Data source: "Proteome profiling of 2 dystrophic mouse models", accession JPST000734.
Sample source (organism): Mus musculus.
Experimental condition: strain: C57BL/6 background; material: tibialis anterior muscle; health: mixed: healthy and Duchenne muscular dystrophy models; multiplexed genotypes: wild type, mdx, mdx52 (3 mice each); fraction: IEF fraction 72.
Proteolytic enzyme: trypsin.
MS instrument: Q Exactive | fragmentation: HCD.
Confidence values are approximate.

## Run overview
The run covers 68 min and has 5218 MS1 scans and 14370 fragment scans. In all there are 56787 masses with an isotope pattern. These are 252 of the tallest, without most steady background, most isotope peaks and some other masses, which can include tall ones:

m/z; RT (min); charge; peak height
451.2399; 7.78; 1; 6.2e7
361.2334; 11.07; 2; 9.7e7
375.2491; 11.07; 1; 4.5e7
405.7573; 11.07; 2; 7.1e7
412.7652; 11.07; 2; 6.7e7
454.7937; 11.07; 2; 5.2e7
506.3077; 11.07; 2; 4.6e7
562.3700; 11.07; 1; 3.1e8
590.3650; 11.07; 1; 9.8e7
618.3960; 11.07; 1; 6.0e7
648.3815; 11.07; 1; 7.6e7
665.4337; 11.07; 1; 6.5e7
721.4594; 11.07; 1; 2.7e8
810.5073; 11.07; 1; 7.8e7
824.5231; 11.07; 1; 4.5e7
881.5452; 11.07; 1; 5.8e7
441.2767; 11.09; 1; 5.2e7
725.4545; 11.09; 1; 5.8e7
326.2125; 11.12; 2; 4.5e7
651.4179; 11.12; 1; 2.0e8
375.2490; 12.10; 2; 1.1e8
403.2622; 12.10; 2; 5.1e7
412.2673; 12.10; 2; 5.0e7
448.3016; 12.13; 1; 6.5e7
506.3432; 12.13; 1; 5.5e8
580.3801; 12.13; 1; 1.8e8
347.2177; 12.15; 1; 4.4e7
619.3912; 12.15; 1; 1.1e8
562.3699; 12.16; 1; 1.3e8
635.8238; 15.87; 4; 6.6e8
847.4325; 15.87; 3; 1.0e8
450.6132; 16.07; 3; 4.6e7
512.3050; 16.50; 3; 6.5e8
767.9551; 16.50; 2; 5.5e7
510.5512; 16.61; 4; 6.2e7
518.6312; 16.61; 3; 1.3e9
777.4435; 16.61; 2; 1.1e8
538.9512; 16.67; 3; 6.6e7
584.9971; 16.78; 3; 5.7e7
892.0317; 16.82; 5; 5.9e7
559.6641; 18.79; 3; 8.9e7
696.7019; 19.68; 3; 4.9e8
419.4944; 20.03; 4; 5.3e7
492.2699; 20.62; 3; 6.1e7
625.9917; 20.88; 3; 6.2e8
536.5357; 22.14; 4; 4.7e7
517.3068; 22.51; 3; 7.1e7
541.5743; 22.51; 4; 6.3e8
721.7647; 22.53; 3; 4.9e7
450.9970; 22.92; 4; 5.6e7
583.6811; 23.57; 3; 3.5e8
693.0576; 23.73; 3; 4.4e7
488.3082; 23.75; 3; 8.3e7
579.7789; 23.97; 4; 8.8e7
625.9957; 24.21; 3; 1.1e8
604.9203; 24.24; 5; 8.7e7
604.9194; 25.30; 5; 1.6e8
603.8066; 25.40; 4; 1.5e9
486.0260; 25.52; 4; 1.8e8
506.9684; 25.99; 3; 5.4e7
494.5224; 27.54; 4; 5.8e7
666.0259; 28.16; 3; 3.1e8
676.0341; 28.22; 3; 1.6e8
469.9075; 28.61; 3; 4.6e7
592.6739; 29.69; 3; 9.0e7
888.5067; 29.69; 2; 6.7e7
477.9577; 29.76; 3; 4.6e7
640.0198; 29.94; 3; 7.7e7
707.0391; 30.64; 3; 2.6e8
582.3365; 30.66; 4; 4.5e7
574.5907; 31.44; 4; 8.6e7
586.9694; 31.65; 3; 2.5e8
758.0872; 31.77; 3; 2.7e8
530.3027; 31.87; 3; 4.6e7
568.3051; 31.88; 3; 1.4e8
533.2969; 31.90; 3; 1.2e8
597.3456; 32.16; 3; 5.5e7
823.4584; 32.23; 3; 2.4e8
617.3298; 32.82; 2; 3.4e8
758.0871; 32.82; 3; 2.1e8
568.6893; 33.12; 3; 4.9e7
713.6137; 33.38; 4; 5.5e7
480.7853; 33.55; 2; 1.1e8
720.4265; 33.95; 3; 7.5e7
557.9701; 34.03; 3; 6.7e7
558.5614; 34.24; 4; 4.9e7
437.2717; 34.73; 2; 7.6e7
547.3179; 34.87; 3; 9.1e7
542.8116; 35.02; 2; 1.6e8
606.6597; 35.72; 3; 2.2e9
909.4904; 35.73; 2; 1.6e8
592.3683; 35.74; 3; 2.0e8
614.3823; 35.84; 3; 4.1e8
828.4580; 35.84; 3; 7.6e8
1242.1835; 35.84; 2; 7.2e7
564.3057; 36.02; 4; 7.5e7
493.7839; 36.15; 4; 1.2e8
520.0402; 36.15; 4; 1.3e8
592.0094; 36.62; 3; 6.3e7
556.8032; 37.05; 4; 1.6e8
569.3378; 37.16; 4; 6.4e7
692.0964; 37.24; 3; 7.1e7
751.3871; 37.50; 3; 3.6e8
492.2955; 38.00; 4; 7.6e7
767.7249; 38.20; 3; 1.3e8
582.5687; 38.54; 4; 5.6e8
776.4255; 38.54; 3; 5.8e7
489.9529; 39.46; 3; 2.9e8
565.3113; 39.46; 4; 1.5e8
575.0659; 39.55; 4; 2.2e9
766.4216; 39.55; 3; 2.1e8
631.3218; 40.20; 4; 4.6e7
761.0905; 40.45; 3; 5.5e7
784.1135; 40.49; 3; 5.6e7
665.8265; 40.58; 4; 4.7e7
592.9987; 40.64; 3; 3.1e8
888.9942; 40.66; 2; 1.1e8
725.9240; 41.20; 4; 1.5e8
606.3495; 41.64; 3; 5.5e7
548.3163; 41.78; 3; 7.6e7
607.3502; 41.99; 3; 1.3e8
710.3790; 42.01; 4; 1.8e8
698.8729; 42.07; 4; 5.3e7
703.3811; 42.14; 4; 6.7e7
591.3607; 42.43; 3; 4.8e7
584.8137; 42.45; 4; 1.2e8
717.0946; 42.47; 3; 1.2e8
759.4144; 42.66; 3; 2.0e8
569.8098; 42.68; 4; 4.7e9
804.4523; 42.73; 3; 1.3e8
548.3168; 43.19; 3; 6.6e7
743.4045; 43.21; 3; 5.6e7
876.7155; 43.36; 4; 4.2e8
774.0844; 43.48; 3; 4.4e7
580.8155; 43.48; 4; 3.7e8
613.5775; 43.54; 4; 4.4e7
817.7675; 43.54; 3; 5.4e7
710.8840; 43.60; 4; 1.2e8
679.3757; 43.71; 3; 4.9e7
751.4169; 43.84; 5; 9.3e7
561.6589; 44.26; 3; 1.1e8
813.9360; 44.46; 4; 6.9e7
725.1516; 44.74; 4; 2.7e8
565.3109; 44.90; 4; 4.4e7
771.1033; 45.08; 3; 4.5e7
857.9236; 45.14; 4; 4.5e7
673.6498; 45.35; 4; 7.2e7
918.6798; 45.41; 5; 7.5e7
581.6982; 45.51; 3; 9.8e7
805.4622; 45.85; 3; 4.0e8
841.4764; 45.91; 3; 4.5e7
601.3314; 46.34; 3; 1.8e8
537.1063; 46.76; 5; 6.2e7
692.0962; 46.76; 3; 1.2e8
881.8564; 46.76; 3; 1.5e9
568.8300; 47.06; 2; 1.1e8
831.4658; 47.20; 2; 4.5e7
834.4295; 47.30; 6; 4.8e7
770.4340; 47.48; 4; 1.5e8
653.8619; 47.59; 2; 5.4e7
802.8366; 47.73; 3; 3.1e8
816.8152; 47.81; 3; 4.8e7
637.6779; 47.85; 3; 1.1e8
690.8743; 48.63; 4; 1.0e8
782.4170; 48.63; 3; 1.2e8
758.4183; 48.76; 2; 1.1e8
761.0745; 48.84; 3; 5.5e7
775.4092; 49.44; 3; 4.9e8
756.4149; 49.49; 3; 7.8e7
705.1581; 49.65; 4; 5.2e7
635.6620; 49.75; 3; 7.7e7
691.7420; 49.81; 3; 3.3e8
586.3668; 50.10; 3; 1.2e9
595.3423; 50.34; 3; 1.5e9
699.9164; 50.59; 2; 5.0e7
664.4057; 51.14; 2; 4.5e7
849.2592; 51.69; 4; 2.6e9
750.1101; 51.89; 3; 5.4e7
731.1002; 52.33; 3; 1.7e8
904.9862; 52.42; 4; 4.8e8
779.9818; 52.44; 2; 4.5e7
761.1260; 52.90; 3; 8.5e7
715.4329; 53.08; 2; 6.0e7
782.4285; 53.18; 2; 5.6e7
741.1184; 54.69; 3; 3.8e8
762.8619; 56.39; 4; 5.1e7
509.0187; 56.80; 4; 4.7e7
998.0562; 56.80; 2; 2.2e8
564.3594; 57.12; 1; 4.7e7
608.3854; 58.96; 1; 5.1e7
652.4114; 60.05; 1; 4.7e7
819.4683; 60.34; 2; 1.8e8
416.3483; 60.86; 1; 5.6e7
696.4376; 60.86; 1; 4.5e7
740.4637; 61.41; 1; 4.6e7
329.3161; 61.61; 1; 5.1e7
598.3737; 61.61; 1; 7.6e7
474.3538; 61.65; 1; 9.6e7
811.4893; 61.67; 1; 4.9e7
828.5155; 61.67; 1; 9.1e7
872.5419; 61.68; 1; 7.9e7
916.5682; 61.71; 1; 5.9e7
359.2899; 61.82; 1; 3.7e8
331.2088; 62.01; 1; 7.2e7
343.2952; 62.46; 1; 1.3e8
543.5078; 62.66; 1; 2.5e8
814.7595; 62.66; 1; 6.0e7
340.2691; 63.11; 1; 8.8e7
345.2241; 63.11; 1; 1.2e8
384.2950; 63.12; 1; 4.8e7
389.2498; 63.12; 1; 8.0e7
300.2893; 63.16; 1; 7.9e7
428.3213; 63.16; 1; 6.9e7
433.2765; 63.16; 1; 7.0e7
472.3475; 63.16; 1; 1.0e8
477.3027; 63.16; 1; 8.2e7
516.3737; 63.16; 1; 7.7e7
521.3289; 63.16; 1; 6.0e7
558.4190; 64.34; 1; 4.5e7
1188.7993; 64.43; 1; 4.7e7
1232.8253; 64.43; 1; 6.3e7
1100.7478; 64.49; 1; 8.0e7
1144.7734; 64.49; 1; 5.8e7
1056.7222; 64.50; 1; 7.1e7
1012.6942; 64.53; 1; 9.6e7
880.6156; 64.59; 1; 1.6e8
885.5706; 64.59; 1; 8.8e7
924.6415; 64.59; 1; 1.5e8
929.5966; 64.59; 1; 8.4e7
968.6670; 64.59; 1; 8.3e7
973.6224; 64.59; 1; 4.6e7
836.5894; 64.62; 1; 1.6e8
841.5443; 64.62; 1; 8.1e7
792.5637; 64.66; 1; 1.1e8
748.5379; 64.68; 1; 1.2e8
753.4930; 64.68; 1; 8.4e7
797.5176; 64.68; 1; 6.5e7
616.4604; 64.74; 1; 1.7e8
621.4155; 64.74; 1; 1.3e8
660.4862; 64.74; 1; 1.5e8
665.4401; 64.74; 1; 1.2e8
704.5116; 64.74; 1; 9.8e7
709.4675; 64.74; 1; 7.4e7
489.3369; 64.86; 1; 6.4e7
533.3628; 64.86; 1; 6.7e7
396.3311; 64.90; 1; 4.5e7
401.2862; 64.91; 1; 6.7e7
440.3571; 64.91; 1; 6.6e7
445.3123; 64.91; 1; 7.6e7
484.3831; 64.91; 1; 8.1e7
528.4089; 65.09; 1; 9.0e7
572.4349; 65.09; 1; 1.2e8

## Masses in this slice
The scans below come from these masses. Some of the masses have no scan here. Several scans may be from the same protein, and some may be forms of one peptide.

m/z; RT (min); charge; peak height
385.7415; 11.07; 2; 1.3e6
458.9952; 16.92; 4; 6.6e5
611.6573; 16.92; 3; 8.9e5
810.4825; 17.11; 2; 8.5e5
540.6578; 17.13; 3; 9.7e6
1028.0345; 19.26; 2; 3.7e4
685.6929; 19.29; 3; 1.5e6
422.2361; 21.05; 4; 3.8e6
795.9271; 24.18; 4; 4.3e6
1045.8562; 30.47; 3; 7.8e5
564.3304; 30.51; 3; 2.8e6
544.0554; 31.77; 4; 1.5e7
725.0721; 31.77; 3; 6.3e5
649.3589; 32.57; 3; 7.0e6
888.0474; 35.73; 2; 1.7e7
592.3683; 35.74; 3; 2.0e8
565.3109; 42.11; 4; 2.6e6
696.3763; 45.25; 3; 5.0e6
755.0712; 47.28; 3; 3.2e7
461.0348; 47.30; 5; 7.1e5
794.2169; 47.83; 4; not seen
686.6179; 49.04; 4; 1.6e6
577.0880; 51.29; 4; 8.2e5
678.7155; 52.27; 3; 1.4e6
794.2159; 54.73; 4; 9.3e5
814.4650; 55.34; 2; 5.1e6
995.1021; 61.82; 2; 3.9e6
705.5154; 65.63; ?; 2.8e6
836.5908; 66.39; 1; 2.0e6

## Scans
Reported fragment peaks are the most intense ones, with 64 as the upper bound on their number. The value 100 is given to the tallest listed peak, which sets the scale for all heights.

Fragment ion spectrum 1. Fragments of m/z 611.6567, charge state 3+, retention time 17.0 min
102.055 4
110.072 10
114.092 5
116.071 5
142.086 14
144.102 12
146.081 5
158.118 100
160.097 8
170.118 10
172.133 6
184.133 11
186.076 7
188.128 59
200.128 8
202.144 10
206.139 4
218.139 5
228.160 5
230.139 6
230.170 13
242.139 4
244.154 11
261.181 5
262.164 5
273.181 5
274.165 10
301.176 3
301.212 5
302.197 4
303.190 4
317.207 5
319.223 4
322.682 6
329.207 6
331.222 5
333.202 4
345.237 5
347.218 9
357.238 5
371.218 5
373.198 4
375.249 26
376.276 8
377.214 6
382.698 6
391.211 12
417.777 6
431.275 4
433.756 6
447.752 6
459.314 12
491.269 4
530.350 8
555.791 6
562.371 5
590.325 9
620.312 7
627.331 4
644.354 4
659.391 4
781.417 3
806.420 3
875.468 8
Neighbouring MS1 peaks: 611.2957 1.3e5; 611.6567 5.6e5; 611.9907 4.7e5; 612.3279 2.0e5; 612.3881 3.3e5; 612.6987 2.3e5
Match: [TMT6plex]-REEHLSEEAM[Oxidation]K[TMT6plex]
Probability correct: 0.90
Other contenders: nothing close
Fragment assignments: 102.055 immonium E | 110.072 immonium H | 230.170 whole tag | 322.682 b3++ | 376.276 y1 | 382.698 b4-NH3++ | 391.211 b4++ | 447.752 b5++ | 459.314 y2-CH4SO | 491.269 b6++ | 530.350 y3-CH4SO | 555.791 b7++ | 590.325 p-CH4SO+++ | 620.312 b8++ | 627.331 b3-NH3 | 644.354 b3 | 659.391 y4-CH4SO | 781.417 b4 | 875.468 y6-CH4SO

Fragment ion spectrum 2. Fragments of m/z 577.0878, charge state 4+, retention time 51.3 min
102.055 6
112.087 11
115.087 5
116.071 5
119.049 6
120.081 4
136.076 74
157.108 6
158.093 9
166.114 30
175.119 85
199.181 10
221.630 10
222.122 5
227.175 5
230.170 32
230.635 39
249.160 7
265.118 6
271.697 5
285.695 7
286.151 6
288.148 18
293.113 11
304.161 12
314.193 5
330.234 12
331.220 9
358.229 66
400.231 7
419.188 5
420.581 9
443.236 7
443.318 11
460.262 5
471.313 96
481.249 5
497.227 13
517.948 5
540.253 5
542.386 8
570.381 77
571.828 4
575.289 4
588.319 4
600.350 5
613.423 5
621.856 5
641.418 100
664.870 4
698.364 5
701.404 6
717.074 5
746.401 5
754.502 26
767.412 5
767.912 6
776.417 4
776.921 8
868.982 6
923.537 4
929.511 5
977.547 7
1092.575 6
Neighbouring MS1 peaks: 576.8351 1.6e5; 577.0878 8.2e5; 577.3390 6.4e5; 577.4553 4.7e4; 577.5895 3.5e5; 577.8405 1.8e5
Match: [TMT6plex]-QLVAIYEVLK[TMT6plex]DDERR
Probability correct: 0.99
Other contenders: nothing close
Fragment assignments: 102.055 immonium E | 112.087 immonium R-NH3 | 136.076 immonium Y | 157.108 y1-H2O | 158.093 y1-NH3 | 166.114 y2++ | 175.119 y1 | 221.630 y3-H2O++ | 222.122 y3-NH3++ | 230.170 whole tag | 230.635 y3++ | 265.118 internal YE-CO | 286.151 internal ER | 288.148 y4++ | 293.113 internal YE | 314.193 y2-NH3 | 330.234 a1 | 331.220 y2 | 358.229 b1 | 420.581 y8+++ | 443.236 y3-NH3 | 443.318 a2 | 460.262 y3 | 471.313 b2 | 517.948 y10+++ | 542.386 a3 | 570.381 b3 | 571.828 y7-H2O++ | 575.289 y4 | 588.319 internal K[TMT6plex]DD | 613.423 a4 | 621.856 y8-NH3++ | 641.418 b4 | 701.404 internal LK[TMT6plex]DD | 754.502 b5 | 767.412 y10-H2O++ | 767.912 y10-NH3++ | 776.417 y10++ | 923.537 b12++

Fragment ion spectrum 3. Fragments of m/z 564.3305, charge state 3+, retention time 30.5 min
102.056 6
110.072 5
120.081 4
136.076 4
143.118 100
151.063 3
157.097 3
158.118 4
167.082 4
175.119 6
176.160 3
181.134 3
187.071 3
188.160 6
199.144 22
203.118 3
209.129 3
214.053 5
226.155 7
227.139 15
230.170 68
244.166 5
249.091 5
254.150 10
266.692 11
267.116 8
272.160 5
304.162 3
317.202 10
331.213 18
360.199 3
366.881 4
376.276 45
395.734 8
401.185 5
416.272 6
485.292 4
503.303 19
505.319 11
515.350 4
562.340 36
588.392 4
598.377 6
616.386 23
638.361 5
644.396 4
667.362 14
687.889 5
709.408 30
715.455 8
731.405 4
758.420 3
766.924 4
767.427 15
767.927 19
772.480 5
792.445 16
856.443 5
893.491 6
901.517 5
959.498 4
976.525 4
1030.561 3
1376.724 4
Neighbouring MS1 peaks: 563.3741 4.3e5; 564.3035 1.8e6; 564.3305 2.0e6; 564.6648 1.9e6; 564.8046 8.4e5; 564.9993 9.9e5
Match: [TMT6plex]-SVSLVGEEERK[TMT6plex]
Probability correct: 0.99
Other contenders: nothing close
Fragment assignments: 102.056 immonium E | 230.170 whole tag | 266.692 y2++ | 317.202 b1 | 331.213 y3++ | 376.276 y1 | 395.734 y4++ | 416.272 b2 | 485.292 b3-H2O | 503.303 b3 | 515.350 y2-NH3 | 588.392 a4 | 598.377 b4-H2O | 616.386 b4 | 638.361 y9++ | 644.396 y3-NH3 | 687.889 y10++ | 715.455 b5 | 772.480 b6 | 901.517 b7 | 959.498 y6-NH3 | 976.525 y6 | 1030.561 b8

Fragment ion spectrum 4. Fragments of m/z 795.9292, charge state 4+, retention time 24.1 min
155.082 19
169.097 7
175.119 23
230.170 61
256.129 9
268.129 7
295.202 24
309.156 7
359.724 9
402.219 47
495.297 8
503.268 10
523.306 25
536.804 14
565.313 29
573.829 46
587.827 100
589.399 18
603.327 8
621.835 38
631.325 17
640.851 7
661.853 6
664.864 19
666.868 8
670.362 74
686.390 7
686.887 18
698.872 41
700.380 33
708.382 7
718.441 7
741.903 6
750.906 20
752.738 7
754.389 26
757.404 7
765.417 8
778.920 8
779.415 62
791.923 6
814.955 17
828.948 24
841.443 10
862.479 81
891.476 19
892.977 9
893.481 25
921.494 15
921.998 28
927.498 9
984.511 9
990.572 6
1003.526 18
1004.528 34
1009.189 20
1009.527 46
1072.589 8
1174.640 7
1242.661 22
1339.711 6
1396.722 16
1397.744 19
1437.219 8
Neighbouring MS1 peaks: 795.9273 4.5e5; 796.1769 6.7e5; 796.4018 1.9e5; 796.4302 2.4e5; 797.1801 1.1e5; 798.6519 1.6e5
Match: [TMT6plex]-GDTGAK[TMT6plex]GEPGATGVQGPP[Oxidation]GPAGEEGK[TMT6plex]R
Probability correct: 0.90
Other contenders: nothing close
Fragment assignments: 155.082 internal PG | 169.097 internal PA | 175.119 y1 | 230.170 whole tag | 268.129 internal GPP[Oxidation] | 295.202 y3++ | 359.724 y4++ | 402.219 b2 | 503.268 b3 | 523.306 b7++ | 536.804 y8++ | 565.313 y9++ | 587.827 b8++ | 589.399 y3 | 603.327 a5 | 621.835 y10++ | 631.325 b5 | 661.853 y11-NH3++ | 664.864 b10++ | 670.362 y11++ | 698.872 y12++ | 700.380 b11++ | 718.441 y4 | 741.903 b12-H2O++ | 750.906 b12++ | 754.389 y13-NH3++ | 779.415 b13++ | 828.948 b14++ | 891.476 y16++ | 892.977 b15++ | 893.481 y24+++ | 921.494 b16++ | 921.998 b16++ M+1 | 1072.589 y8 | 1174.640 b8 | 1242.661 y10 | 1339.711 y11

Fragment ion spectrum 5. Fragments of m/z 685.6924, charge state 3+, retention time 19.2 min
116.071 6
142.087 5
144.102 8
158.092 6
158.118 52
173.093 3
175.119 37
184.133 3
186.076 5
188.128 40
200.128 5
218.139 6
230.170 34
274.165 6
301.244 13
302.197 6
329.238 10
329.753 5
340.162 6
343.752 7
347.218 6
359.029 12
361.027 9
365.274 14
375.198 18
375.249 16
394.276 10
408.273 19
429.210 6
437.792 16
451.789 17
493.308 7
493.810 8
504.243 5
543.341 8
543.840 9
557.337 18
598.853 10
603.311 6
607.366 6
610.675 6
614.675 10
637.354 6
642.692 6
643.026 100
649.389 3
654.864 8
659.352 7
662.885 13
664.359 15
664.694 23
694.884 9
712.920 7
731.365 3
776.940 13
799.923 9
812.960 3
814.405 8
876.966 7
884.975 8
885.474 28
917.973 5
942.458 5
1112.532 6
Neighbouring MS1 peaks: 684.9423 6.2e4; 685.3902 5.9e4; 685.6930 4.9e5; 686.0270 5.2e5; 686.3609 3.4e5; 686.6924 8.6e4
Match: [TMT6plex]-VK[TMT6plex]ESM[Oxidation]QM[Oxidation]QVEAER
Probability correct: 0.99
Other contenders: nothing close
Fragment assignments: 158.092 y1-NH3 | 175.119 y1 | 230.170 whole tag | 301.244 a1 | 329.238 b1 | 343.752 b2++ | 375.198 y3 | 408.273 b3++ | 451.789 b4++ | 504.243 y4 | 603.311 y5 | 664.359 p-CH4SO+++ | 664.694 p-CH4SO+++ M+1 | 731.365 y6 | 814.405 y7-CH4SO | 942.458 y8-CH4SO

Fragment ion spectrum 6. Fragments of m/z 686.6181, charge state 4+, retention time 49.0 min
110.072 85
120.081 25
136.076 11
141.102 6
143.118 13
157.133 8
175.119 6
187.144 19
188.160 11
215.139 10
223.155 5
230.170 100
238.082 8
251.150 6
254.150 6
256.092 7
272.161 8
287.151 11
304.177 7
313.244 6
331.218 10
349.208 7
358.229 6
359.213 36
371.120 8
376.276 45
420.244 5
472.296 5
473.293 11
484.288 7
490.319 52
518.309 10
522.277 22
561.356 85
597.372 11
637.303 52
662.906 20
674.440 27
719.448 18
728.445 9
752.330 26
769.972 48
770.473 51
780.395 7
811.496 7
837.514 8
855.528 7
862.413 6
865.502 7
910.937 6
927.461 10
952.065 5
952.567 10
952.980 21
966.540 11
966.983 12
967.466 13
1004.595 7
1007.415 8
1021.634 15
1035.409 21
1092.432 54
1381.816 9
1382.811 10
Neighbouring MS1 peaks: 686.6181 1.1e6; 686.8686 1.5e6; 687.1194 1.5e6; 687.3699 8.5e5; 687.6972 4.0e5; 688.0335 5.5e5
Match: [TMT6plex]-EYDDN[Ammonia-loss]GEGITIFRPLHLANK[TMT6plex]
Probability correct: 0.70
Other contenders: something unlisted, 0.30
Fragment assignments: 110.072 immonium H | 120.081 immonium F | 136.076 immonium Y | 187.144 internal IT-CO | 215.139 internal IT | 223.155 internal LH-CO | 230.170 whole tag | 251.150 internal LH | 254.150 internal GIT-H2O | 272.161 internal GIT | 304.177 internal FR | 331.218 a1 | 359.213 b1 | 376.276 y1 | 473.293 y2-NH3 | 490.319 y2 | 518.309 internal TIFR | 522.277 b2 | 561.356 y3 | 637.303 b3 | 662.906 y9++ | 674.440 y4 | 719.448 y10++ | 752.330 b4 | 769.972 y11++ | 770.473 y11++ M+1 | 811.496 y5 | 966.983 b15++ | 1007.415 a7 | 1021.634 y7 | 1035.409 b7 | 1092.432 b8

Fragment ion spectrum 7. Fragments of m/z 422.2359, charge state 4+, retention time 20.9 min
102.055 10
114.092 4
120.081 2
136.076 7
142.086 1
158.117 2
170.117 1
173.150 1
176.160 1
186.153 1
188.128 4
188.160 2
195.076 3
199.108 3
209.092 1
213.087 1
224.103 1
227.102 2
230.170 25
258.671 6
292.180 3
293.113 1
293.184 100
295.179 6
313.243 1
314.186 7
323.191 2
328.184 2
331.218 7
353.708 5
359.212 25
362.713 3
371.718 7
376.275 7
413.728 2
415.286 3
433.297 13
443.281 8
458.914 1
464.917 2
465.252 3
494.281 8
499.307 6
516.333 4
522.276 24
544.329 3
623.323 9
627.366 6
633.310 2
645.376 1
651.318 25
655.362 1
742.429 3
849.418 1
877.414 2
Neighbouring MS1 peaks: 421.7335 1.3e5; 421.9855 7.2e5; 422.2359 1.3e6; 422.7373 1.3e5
Match: [TMT6plex]-GLTGSPGSPGPDGK[TMT6plex] picked at isotope +1
Probability correct: 0.65
Other contenders: something unlisted, 0.35
Fragment assignments: 230.170 whole tag | 314.186 y4-H2O++ | 323.191 y4++ | 376.275 y1 | 415.286 y2-H2O | 433.297 y2 | 627.366 b5-H2O | 645.376 b5 | 742.429 b6

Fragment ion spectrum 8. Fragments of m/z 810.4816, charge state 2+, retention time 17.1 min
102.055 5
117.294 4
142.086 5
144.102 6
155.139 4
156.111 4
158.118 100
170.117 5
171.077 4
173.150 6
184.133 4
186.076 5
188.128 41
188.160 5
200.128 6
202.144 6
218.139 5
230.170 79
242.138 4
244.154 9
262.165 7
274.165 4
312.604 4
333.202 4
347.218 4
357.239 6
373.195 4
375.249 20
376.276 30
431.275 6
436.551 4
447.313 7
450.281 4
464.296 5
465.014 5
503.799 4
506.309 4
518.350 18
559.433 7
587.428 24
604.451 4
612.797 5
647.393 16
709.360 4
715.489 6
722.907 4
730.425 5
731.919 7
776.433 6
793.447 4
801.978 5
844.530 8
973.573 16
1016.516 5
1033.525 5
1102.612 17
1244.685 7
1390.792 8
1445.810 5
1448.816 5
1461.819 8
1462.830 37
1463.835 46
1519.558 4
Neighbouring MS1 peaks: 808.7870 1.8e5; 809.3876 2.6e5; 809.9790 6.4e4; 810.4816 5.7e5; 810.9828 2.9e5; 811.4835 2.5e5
Match: [TMT6plex]-K[TMT6plex]QEEEAAK[TMT6plex]
Probability correct: 0.99
Other contenders: nothing close
Fragment assignments: 102.055 immonium E | 230.170 whole tag | 376.276 y1 | 447.313 y2 | 518.350 y3 | 559.433 a1 | 587.428 b1 | 647.393 y4 | 715.489 b2 | 776.433 y5 | 844.530 b3 | 973.573 b4 | 1016.516 y7-NH3 | 1102.612 b5 | 1244.685 b7

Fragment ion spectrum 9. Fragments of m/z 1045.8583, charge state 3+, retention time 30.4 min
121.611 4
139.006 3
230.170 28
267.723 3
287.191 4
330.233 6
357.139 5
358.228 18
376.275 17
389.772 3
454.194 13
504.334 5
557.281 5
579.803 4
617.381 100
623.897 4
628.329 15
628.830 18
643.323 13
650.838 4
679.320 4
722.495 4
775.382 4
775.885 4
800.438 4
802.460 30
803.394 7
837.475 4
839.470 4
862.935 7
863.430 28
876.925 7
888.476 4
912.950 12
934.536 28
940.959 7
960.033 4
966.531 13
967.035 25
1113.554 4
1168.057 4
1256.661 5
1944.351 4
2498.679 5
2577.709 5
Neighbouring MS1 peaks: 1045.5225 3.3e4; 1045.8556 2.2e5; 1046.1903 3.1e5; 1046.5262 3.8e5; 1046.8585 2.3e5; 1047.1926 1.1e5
Match: [TMT6plex]-GAP[Oxidation]GDRGEAGPP[Oxidation]GPAGFAGPP[Oxidation]GADGQP[Oxidation]GAK[TMT6plex]
Probability correct: 0.35
Other contenders: something unlisted, 0.65
Fragment assignments: 230.170 whole tag | 287.191 b1 | 330.233 a2 | 357.139 internal AP[Oxidation]GD | 358.228 b2 | 376.275 y1 | 454.194 internal PP[Oxidation]GAD | 504.334 y3 | 557.281 b10++ | 579.803 y10++ | 617.381 y4 | 628.329 y11++ | 628.830 y11++ M+1 | 643.323 b5 | 802.460 y6 | 803.394 b16++ | 876.925 b17++ | 940.959 b19++ | 1113.554 b10

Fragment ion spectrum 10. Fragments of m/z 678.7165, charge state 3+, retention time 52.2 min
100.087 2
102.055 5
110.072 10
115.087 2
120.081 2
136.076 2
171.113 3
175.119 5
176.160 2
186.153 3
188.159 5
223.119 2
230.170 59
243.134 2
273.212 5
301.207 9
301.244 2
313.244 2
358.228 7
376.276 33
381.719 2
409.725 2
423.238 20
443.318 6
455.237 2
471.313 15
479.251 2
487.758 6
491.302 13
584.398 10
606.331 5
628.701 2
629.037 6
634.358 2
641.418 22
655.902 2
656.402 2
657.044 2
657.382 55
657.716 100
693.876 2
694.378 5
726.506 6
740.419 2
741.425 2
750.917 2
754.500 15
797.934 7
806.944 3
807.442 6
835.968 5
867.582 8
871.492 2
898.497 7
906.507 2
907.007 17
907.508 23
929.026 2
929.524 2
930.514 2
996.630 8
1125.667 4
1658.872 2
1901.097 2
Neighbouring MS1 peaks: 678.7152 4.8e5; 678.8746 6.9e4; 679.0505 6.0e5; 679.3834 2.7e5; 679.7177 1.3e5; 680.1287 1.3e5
Match: [TMT6plex]-AGLLGLLEEM[Oxidation]RDDK[TMT6plex]
Probability correct: 0.99
Other contenders: nothing close
Fragment assignments: 102.055 immonium E | 230.170 whole tag | 273.212 a1 | 301.207 b1 | 358.228 b2 | 376.276 y1 | 381.719 y4++ | 423.238 y5-CH4SO++ | 443.318 a3 | 455.237 y5++ | 471.313 b3 | 491.302 y2 | 584.398 b4 | 606.331 y3 | 641.418 b5 | 657.382 p-CH4SO+++ | 657.716 p-CH4SO+++ M+1 | 726.506 a6 | 754.500 b6 | 867.582 b7 | 996.630 b8 | 1125.667 b9 | 1658.872 b13

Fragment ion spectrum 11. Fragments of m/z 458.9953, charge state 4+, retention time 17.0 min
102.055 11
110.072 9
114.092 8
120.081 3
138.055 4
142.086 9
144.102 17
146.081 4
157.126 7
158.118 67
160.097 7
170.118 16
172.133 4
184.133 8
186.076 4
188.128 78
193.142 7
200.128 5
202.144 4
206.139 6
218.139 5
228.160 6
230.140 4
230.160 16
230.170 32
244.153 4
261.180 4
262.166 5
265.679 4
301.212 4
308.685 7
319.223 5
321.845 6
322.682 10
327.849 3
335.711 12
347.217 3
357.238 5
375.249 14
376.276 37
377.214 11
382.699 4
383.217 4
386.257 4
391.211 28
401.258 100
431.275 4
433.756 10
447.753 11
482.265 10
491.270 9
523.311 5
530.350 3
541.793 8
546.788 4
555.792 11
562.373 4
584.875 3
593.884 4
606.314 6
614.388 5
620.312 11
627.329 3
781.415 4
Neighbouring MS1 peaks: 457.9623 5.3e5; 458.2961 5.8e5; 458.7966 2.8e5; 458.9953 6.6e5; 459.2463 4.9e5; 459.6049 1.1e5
The same neutral mass as scan 1, at another charge and at about the same time. Shared peaks include that scan's b3++, b4, b4++, b5++, b6++, b7++, b8++ and y1.
Match: [TMT6plex]-REEHLSEEAM[Oxidation]K[TMT6plex]
Probability correct: 0.99
Other contenders: nothing close
Fragment assignments: 102.055 immonium E | 110.072 immonium H | 230.170 whole tag | 322.682 b3++ | 327.849 b6+++ | 376.276 y1 | 382.699 b4-NH3++ | 391.211 b4++ | 447.753 b5++ | 482.265 b6-H2O++ | 491.270 b6++ | 523.311 y2 | 530.350 y3-CH4SO | 546.788 b7-H2O++ | 555.792 b7++ | 620.312 b8++ | 627.329 b3-NH3 | 781.415 b4

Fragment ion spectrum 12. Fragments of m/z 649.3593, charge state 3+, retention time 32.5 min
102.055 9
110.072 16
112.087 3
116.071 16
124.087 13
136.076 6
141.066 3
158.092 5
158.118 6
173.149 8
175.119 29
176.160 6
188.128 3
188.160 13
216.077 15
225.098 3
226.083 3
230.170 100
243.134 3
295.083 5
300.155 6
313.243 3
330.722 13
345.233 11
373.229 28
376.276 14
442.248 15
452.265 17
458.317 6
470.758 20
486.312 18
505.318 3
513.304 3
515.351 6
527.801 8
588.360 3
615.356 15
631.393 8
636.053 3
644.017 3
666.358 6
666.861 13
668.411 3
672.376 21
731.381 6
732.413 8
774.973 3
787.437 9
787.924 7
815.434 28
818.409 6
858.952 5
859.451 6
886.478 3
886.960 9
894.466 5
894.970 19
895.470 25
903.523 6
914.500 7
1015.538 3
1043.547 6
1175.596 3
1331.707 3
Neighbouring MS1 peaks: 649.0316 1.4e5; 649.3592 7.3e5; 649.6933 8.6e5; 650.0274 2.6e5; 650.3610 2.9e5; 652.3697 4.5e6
Match: [TMT6plex]-E[Methyl]LEGE[Methyl]VENEQK[TMT6plex]R
Probability correct: 0.90
Other contenders: nothing close
Fragment assignments: 102.055 immonium E | 112.087 immonium R-NH3 | 158.092 y1-NH3 | 175.119 y1 | 230.170 whole tag | 300.155 internal LEG | 330.722 y3++ | 345.233 a1 | 373.229 b1 | 452.265 y5++ | 458.317 a2 | 486.312 b2 | 515.351 y2-NH3 | 615.356 b3 | 666.358 y9++ | 672.376 b4 | 787.437 a5 | 815.434 b5 | 886.478 b11++ | 903.523 y5 | 914.500 b6 | 1015.538 y6-NH3 | 1043.547 b7 | 1331.707 y9

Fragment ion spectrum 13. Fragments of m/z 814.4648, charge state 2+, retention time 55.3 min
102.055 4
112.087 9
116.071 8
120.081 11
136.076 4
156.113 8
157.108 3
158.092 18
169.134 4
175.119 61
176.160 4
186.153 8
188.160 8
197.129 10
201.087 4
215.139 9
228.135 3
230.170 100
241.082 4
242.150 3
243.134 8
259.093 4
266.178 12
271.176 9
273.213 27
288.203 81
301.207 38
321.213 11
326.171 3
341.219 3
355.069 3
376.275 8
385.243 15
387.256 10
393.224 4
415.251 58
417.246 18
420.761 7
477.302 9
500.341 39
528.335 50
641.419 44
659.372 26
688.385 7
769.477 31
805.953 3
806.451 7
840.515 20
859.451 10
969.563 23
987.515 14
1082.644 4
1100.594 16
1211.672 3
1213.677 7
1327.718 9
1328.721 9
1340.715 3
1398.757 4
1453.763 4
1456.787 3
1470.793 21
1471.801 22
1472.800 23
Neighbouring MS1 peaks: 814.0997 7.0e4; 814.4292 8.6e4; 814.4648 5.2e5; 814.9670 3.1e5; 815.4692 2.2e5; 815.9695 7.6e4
Match: [TMT6plex]-ANLLQAEIEELR
Probability correct: 0.99
Other contenders: nothing close
Fragment assignments: 102.055 immonium E | 112.087 immonium R-NH3 | 157.108 y1-H2O | 158.092 y1-NH3 | 175.119 y1 | 201.087 internal AE | 215.139 internal EI-CO | 228.135 internal NL | 230.170 whole tag | 241.082 internal EE-H2O | 242.150 internal LQ | 243.134 internal EI | 259.093 internal EE | 271.176 y2-NH3 | 273.213 a1 | 288.203 y2 | 301.207 b1 | 341.219 internal NLL | 387.256 a2 | 415.251 b2 | 417.246 y3 | 500.341 a3 | 528.335 b3 | 641.419 b4 | 659.372 y5 | 769.477 b5 | 805.953 p-NH3++ | 840.515 b6 | 859.451 y7 | 969.563 b7 | 987.515 y8 | 1082.644 b8 | 1100.594 y9 | 1213.677 y10 | 1327.718 y11 | 1328.721 y11 M+1 | 1340.715 b10

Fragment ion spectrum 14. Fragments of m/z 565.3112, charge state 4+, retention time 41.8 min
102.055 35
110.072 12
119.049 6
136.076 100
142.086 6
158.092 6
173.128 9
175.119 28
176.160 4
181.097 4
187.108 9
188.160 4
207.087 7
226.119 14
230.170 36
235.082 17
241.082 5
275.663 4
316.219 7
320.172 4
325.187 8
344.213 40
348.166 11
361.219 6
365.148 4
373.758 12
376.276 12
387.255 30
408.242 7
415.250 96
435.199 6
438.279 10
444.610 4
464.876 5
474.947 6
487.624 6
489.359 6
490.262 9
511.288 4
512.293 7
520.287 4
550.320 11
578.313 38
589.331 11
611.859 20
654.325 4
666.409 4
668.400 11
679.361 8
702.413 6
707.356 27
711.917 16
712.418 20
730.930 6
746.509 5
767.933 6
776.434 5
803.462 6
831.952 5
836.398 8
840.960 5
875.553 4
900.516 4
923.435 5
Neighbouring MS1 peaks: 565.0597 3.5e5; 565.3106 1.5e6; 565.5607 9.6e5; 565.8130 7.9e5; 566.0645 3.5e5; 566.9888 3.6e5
Match: [TMT6plex]-NAYEESLD[Dehydrated]HLETLK[TMT6plex]R
Probability correct: 0.85
Other contenders: something unlisted, 0.15
Fragment assignments: 102.055 immonium E | 110.072 immonium H | 136.076 immonium Y | 158.092 y1-NH3 | 175.119 y1 | 207.087 internal D[Dehydrated]H-CO | 230.170 whole tag | 235.082 internal D[Dehydrated]H | 316.219 a1 | 344.213 b1 | 348.166 internal LD[Dehydrated]H | 373.758 y4++ | 387.255 a2 | 408.242 y8+++ | 415.250 b2 | 435.199 internal SLD[Dehydrated]H | 438.279 y5++ | 474.947 y10+++ | 550.320 a3 | 578.313 b3 | 611.859 y8++ | 668.400 y9++ | 679.361 a4 | 707.356 b4 | 711.917 y10++ | 712.418 y10++ M+1 | 746.509 y4 | 776.434 y11++ | 831.952 y12-H2O++ | 836.398 b5 | 840.960 y12++ | 875.553 y5 | 923.435 b6

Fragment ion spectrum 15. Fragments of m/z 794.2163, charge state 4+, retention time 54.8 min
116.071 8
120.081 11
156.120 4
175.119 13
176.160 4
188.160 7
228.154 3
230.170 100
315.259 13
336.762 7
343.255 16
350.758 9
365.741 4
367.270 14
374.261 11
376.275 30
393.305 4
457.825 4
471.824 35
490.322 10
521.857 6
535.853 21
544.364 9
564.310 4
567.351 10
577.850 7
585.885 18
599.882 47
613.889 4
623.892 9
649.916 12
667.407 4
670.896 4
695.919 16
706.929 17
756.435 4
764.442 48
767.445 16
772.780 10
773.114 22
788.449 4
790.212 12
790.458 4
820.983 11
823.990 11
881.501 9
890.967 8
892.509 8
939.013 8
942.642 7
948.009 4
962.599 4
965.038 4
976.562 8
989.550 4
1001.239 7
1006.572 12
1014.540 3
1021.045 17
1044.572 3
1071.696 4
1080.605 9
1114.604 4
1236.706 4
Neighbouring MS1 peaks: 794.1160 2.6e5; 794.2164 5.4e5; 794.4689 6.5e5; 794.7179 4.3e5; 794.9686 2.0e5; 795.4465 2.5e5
Match: [TMT6plex]-IK[TMT6plex]LEQQVDDLE[Methyl]GSLE[Methyl]QEK[TMT6plex]K[TMT6plex]
Probability correct: 0.45
Other contenders: [TMT6plex]-IK[TMT6plex]LEQQVDDLE[Methyl]GSLEQE[Methyl]K[TMT6plex]K[TMT6plex], 0.45
Too few site-determining ions to place the modification firmly.
Fragment assignments (top candidate): 230.170 whole tag | 315.259 a1 | 343.255 b1 | 350.758 b2++ | 367.270 y2++ | 376.275 y1 | 471.824 b4++ | 535.853 b5++ | 567.351 y5++ | 599.882 b6++ | 623.892 y6++ | 667.407 y7++ | 695.919 y8++ | 706.929 b8++ | 764.442 b9++ | 767.445 y9++ | 820.983 b10++ | 823.990 y10++ | 881.501 y11++ | 892.509 b11++ | 939.013 y12++ | 942.642 b4

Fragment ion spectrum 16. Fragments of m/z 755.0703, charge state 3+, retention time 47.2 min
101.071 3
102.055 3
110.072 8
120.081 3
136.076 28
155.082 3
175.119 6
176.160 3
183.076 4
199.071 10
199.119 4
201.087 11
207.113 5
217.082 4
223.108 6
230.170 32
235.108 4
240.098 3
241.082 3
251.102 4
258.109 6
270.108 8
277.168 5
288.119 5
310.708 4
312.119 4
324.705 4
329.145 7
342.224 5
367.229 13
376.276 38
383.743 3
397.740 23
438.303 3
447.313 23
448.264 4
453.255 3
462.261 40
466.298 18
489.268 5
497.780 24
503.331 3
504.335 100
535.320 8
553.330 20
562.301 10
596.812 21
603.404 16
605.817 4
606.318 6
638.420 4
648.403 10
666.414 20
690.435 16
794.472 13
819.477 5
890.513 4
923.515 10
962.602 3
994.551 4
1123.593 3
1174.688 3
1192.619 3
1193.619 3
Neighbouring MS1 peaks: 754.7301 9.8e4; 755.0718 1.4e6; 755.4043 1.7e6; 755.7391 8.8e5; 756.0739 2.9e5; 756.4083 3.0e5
Match: [TMT6plex]-HVSIQEAESYAESVGAK[TMT6plex]
Probability correct: 0.99
Other contenders: nothing close
Fragment assignments: 101.071 immonium Q | 102.055 immonium E | 110.072 immonium H | 136.076 immonium Y | 183.076 internal EA-H2O | 199.071 internal ES-H2O | 201.087 internal EA | 207.113 internal YA-CO | 217.082 internal ES | 223.108 internal SY-CO | 230.170 whole tag | 235.108 internal YA | 240.098 internal QE-H2O | 251.102 internal SY | 258.109 internal QE | 270.108 internal AES-H2O | 277.168 b3++ | 288.119 internal AES | 324.705 b4-H2O++ | 329.145 internal QEA | 367.229 b1 | 376.276 y1 | 397.740 b5++ | 438.303 a2 | 447.313 y2 | 453.255 b6-H2O++ | 462.261 b6++ | 466.298 b2 | 489.268 b7-NH3++ | 497.780 b7++ | 504.335 y3 | 535.320 b3-H2O | 553.330 b3 | 562.301 b8++ | 596.812 b9-H2O++ | 603.404 y4 | 605.817 b9++ | 638.420 a4 | 648.403 b4-H2O | 666.414 b4 | 690.435 y5 | 794.472 b5 | 819.477 y6 | 890.513 y7 | 923.515 b6 | 994.551 b7 | 1123.593 b8 | 1192.619 b9-H2O | 1193.619 b9-H2O M+1

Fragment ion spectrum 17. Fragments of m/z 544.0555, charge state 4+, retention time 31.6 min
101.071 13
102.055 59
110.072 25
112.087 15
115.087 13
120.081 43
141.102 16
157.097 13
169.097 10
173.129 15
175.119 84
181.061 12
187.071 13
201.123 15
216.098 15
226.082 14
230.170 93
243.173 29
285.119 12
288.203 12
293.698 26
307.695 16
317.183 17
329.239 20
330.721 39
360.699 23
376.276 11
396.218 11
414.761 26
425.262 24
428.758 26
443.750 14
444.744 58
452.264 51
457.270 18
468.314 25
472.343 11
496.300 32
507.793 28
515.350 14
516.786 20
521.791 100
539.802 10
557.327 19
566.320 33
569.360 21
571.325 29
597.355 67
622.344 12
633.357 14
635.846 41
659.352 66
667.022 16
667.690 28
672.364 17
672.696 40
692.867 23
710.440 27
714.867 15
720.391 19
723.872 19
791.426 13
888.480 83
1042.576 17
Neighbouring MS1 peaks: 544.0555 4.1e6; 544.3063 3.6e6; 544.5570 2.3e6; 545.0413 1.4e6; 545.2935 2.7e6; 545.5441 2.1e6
Compared with scan 12, this peptide measures about 227.14 Da heavier. Recurring here: scan 12's y1, y3++ and y5++. Moved by the same mass: scan 12's b5 to 1042.576 (b7 here).
Match: [TMT6plex]-VRELEGEVENEQK[TMT6plex]R
Probability correct: 0.99
Other contenders: nothing close
Fragment assignments: 101.071 immonium Q | 102.055 immonium E | 112.087 immonium R-NH3 | 175.119 y1 | 187.071 internal EG | 230.170 whole tag | 243.173 b2++ | 307.695 b3++ | 329.239 b1 | 330.721 y3++ | 428.758 b5++ | 443.750 y5-NH3++ | 452.264 y5++ | 457.270 b6++ | 468.314 b2-NH3 | 515.350 y2-NH3 | 516.786 y6++ | 521.791 b7++ | 539.802 p-NH3++++ | 566.320 y7++ | 571.325 b8++ | 597.355 b3-NH3 | 635.846 b9++ | 659.352 y9++ | 692.867 b10++ | 710.440 b4-NH3 | 714.867 y10-H2O++ | 723.872 y10++ | 1042.576 b7

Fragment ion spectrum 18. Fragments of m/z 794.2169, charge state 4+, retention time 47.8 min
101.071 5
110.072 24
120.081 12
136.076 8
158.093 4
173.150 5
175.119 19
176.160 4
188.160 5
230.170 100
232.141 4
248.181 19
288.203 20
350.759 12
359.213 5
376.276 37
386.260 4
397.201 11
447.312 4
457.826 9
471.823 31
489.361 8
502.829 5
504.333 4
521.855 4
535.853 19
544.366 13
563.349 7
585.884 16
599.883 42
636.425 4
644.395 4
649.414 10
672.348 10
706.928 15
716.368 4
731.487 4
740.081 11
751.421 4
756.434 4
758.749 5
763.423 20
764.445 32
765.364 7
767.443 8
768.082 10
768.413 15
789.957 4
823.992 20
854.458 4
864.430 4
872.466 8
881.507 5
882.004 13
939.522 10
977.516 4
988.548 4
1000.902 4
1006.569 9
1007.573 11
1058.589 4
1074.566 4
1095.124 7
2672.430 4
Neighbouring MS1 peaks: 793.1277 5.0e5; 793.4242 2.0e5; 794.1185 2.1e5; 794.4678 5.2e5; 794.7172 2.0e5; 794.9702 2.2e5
Match: [TMT6plex]-IK[TMT6plex]LEQQVDDLE[Methyl]GSLEQE[Methyl]K[TMT6plex]K[TMT6plex]
Probability correct: 0.40
Other contenders: [TMT6plex]-IK[TMT6plex]LEQQVDDLEGSLE[Methyl]QE[Methyl]K[TMT6plex]K[TMT6plex], 0.40; something unlisted, 0.20
Too few site-determining ions to place the modification firmly.
Fragment assignments (top candidate): 101.071 immonium Q | 230.170 whole tag | 350.759 b2++ | 376.276 y1 | 471.823 b4++ | 502.829 y4++ | 535.853 b5++ | 599.883 b6++ | 649.414 b7++ | 706.928 b8++ | 764.445 b9++ | 767.443 y9++ | 789.957 p-NH3++++ | 823.992 y10++ | 881.507 y11++ | 988.548 y13++

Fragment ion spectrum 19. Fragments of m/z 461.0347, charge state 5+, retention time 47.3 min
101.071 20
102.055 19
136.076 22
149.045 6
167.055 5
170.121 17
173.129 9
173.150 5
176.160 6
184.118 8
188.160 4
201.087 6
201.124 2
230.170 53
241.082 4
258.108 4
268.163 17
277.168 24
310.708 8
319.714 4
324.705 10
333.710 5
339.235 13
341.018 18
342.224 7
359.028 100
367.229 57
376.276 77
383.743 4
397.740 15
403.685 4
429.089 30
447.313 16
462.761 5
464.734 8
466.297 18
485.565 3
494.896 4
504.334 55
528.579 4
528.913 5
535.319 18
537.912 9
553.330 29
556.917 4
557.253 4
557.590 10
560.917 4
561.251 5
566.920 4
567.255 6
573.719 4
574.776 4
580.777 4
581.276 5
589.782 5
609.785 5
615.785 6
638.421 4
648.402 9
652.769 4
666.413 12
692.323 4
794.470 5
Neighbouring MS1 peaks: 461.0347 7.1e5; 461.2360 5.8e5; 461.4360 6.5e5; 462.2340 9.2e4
Relative to scan 16, this peptide measures about 37.95 Da heavier. Shared peaks include that scan's b3, b3++, b4, b5, b5++, y1, y2 and y3.
Match: [TMT6plex]-HVSIQEAESYAESVGAK[TMT6plex] plus a calcium ion in place of two protons (+37.947 Da), site not determined
Probability correct: 0.90
Other contenders: nothing close
Fragment assignments: 101.071 immonium Q | 102.055 immonium E | 136.076 immonium Y | 173.129 internal SI-CO | 184.118 b1++ | 201.087 internal EA | 201.124 internal SI | 230.170 whole tag | 258.108 internal QE | 268.163 b3-H2O++ | 277.168 b3++ | 324.705 b4-H2O++ | 333.710 b4++ | 339.235 a1 | 367.229 b1 | 376.276 y1 | 397.740 b5++ | 447.313 y2 | 464.734 y7++ | 466.297 b2 | 504.334 y3 | 535.319 b3-H2O | 553.330 b3 | 580.777 y9-H2O++ | 581.276 y9-H2O++ M+1 | 589.782 y9++ | 638.421 a4 | 648.402 b4-H2O | 666.413 b4 | 794.470 b5

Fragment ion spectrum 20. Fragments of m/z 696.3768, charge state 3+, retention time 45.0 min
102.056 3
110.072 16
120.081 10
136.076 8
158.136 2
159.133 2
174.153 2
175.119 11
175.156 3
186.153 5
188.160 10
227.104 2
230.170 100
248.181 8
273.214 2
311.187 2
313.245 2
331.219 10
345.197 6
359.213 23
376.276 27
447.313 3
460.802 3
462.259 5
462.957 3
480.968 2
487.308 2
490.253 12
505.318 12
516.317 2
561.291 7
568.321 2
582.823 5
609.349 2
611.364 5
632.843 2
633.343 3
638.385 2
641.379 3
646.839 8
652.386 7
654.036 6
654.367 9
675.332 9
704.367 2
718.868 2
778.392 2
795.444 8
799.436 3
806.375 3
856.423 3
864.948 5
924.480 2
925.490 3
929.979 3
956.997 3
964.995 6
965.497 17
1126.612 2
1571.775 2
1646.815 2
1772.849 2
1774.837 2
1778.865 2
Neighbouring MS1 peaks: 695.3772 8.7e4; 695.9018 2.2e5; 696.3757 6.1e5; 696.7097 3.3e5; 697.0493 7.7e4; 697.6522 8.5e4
Match: [TMT6plex]-EMANMK[TMT6plex]EE[Methyl]FEK[TMT6plex]
Probability correct: 0.90
Other contenders: nothing close
Fragment assignments: 102.056 immonium E | 120.081 immonium F | 230.170 whole tag | 331.219 a1 | 359.213 b1 | 376.276 y1 | 462.259 a2 | 487.308 y2-H2O | 490.253 b2 | 505.318 y2 | 561.291 b3 | 641.379 y6++ | 646.839 b7++ | 652.386 y3 | 675.332 b4 | 795.444 y4 | 799.436 y9++ | 806.375 b5 | 856.423 b10++ | 864.948 y10++ | 924.480 y5

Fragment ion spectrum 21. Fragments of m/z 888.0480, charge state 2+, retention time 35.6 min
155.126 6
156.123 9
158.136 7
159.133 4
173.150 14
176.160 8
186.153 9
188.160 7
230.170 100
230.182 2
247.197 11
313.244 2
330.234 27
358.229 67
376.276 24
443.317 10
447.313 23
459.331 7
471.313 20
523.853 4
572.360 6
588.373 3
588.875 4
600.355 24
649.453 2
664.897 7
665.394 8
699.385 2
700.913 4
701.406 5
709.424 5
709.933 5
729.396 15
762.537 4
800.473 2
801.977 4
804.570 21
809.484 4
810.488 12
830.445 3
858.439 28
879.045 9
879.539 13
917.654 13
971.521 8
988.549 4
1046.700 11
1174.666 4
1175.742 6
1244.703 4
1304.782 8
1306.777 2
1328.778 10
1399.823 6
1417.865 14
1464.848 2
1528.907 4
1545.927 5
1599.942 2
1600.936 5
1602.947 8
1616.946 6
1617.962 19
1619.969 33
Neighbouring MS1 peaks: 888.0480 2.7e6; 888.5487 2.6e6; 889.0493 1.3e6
Match: [TMT6plex]-QLEEEIK[TMT6plex]AK[TMT6plex]
Probability correct: 0.99
Other contenders: nothing close
Fragment assignments: 230.170 whole tag | 330.234 a1 | 358.229 b1 | 376.276 y1 | 443.317 a2 | 447.313 y2 | 459.331 y4++ | 471.313 b2 | 523.853 y5++ | 572.360 a3 | 588.373 y6++ | 588.875 y6++ M+1 | 600.355 b3 | 664.897 b7++ | 665.394 b7++ M+1 | 701.406 a4 | 729.396 b4 | 804.570 y3 | 830.445 a5 | 858.439 b5 | 879.045 p-H2O++ | 879.539 p-NH3++ | 917.654 y4 | 971.521 b6 | 1046.700 y5 | 1175.742 y6 | 1304.782 y7 | 1328.778 b7 | 1399.823 b8 | 1417.865 y8

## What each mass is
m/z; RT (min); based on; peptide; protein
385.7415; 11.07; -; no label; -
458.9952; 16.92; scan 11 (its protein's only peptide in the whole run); [TMT6plex]-REEHLSEEAM[Oxidation]K[TMT6plex]; Aftph (rests on one peptide)
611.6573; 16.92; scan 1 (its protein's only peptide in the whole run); [TMT6plex]-REEHLSEEAM[Oxidation]K[TMT6plex]; Aftph (rests on one peptide)
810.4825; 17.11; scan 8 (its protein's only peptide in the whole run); [TMT6plex]-K[TMT6plex]QEEEAAK[TMT6plex]; Gigyf2 (rests on one peptide)
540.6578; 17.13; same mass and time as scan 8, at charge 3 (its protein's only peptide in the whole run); [TMT6plex]-K[TMT6plex]QEEEAAK[TMT6plex]; Gigyf2 (rests on one peptide)
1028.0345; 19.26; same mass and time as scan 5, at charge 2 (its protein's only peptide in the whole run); [TMT6plex]-VK[TMT6plex]ESM[Oxidation]QM[Oxidation]QVEAER; Stoml2 (rests on one peptide)
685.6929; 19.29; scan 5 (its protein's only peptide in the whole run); [TMT6plex]-VK[TMT6plex]ESM[Oxidation]QM[Oxidation]QVEAER; Stoml2 (rests on one peptide)
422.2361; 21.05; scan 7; [TMT6plex]-GLTGSPGSPGPDGK[TMT6plex] picked at isotope +1 (uncertain); Col1a1, if the peptide is right
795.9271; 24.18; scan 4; [TMT6plex]-GDTGAK[TMT6plex]GEPGATGVQGPP[Oxidation]GPAGEEGK[TMT6plex]R; Col1a1
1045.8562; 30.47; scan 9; [TMT6plex]-GAP[Oxidation]GDRGEAGPP[Oxidation]GPAGFAGPP[Oxidation]GADGQP[Oxidation]GAK[TMT6plex] (only a guess); Col1a1, if the peptide is right
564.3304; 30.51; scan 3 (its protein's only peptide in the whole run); [TMT6plex]-SVSLVGEEERK[TMT6plex]; Ddx27 (rests on one peptide)
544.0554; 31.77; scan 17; [TMT6plex]-VRELEGEVENEQK[TMT6plex]R; Myh1 (or a close relative)
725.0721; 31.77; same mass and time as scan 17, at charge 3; [TMT6plex]-VRELEGEVENEQK[TMT6plex]R; Myh1 (or a close relative)
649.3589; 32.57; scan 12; [TMT6plex]-E[Methyl]LEGE[Methyl]VENEQK[TMT6plex]R; Myh1 (or a close relative)
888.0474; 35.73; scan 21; [TMT6plex]-QLEEEIK[TMT6plex]AK[TMT6plex]; Myh1
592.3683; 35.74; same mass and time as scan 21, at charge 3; [TMT6plex]-QLEEEIK[TMT6plex]AK[TMT6plex]; Myh1
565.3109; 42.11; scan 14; [TMT6plex]-NAYEESLD[Dehydrated]HLETLK[TMT6plex]R; Myh1
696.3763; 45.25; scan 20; [TMT6plex]-EMANMK[TMT6plex]EE[Methyl]FEK[TMT6plex]; Myh1
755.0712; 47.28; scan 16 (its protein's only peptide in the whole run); [TMT6plex]-HVSIQEAESYAESVGAK[TMT6plex]; Rab21 (rests on one peptide)
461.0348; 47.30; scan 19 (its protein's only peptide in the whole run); [TMT6plex]-HVSIQEAESYAESVGAK[TMT6plex] with a calcium ion in place of two protons (+37.947 Da) (unlocalised); Rab21 (rests on one peptide)
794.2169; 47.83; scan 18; [TMT6plex]-IK[TMT6plex]LEQQVDDLE[Methyl]GSLEQE[Methyl]K[TMT6plex]K[TMT6plex] (only a guess); Myh1 (or a close relative), if the peptide is right
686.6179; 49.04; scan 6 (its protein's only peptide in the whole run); [TMT6plex]-EYDDN[Ammonia-loss]GEGITIFRPLHLANK[TMT6plex] (uncertain); Pdia3, if the peptide is right (rests on one peptide)
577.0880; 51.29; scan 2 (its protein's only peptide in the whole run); [TMT6plex]-QLVAIYEVLK[TMT6plex]DDERR; Dnajc1 (rests on one peptide)
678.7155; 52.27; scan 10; [TMT6plex]-AGLLGLLEEM[Oxidation]RDDK[TMT6plex]; Myh1 (or a close relative)
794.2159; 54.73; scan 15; [TMT6plex]-IK[TMT6plex]LEQQVDDLE[Methyl]GSLE[Methyl]QEK[TMT6plex]K[TMT6plex] (site uncertain); Myh1 (or a close relative)
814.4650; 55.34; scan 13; [TMT6plex]-ANLLQAEIEELR; Myh1 (or a close relative)
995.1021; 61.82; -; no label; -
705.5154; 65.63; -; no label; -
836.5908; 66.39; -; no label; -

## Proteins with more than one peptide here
- Scans 10, 12, 13, 14, 15, 17, 20 and 21: 8 peptides of Myosin-1 (Myh1, Q5SX40). These scans cover residues 774-787, 855-865, 1032-1050, 1325-1333, 1493-1507, 1685-1696 and 1826-1839 of its 1942 residues. 5 of the peptides could also come from a close relative. Scan 18 may belong here too.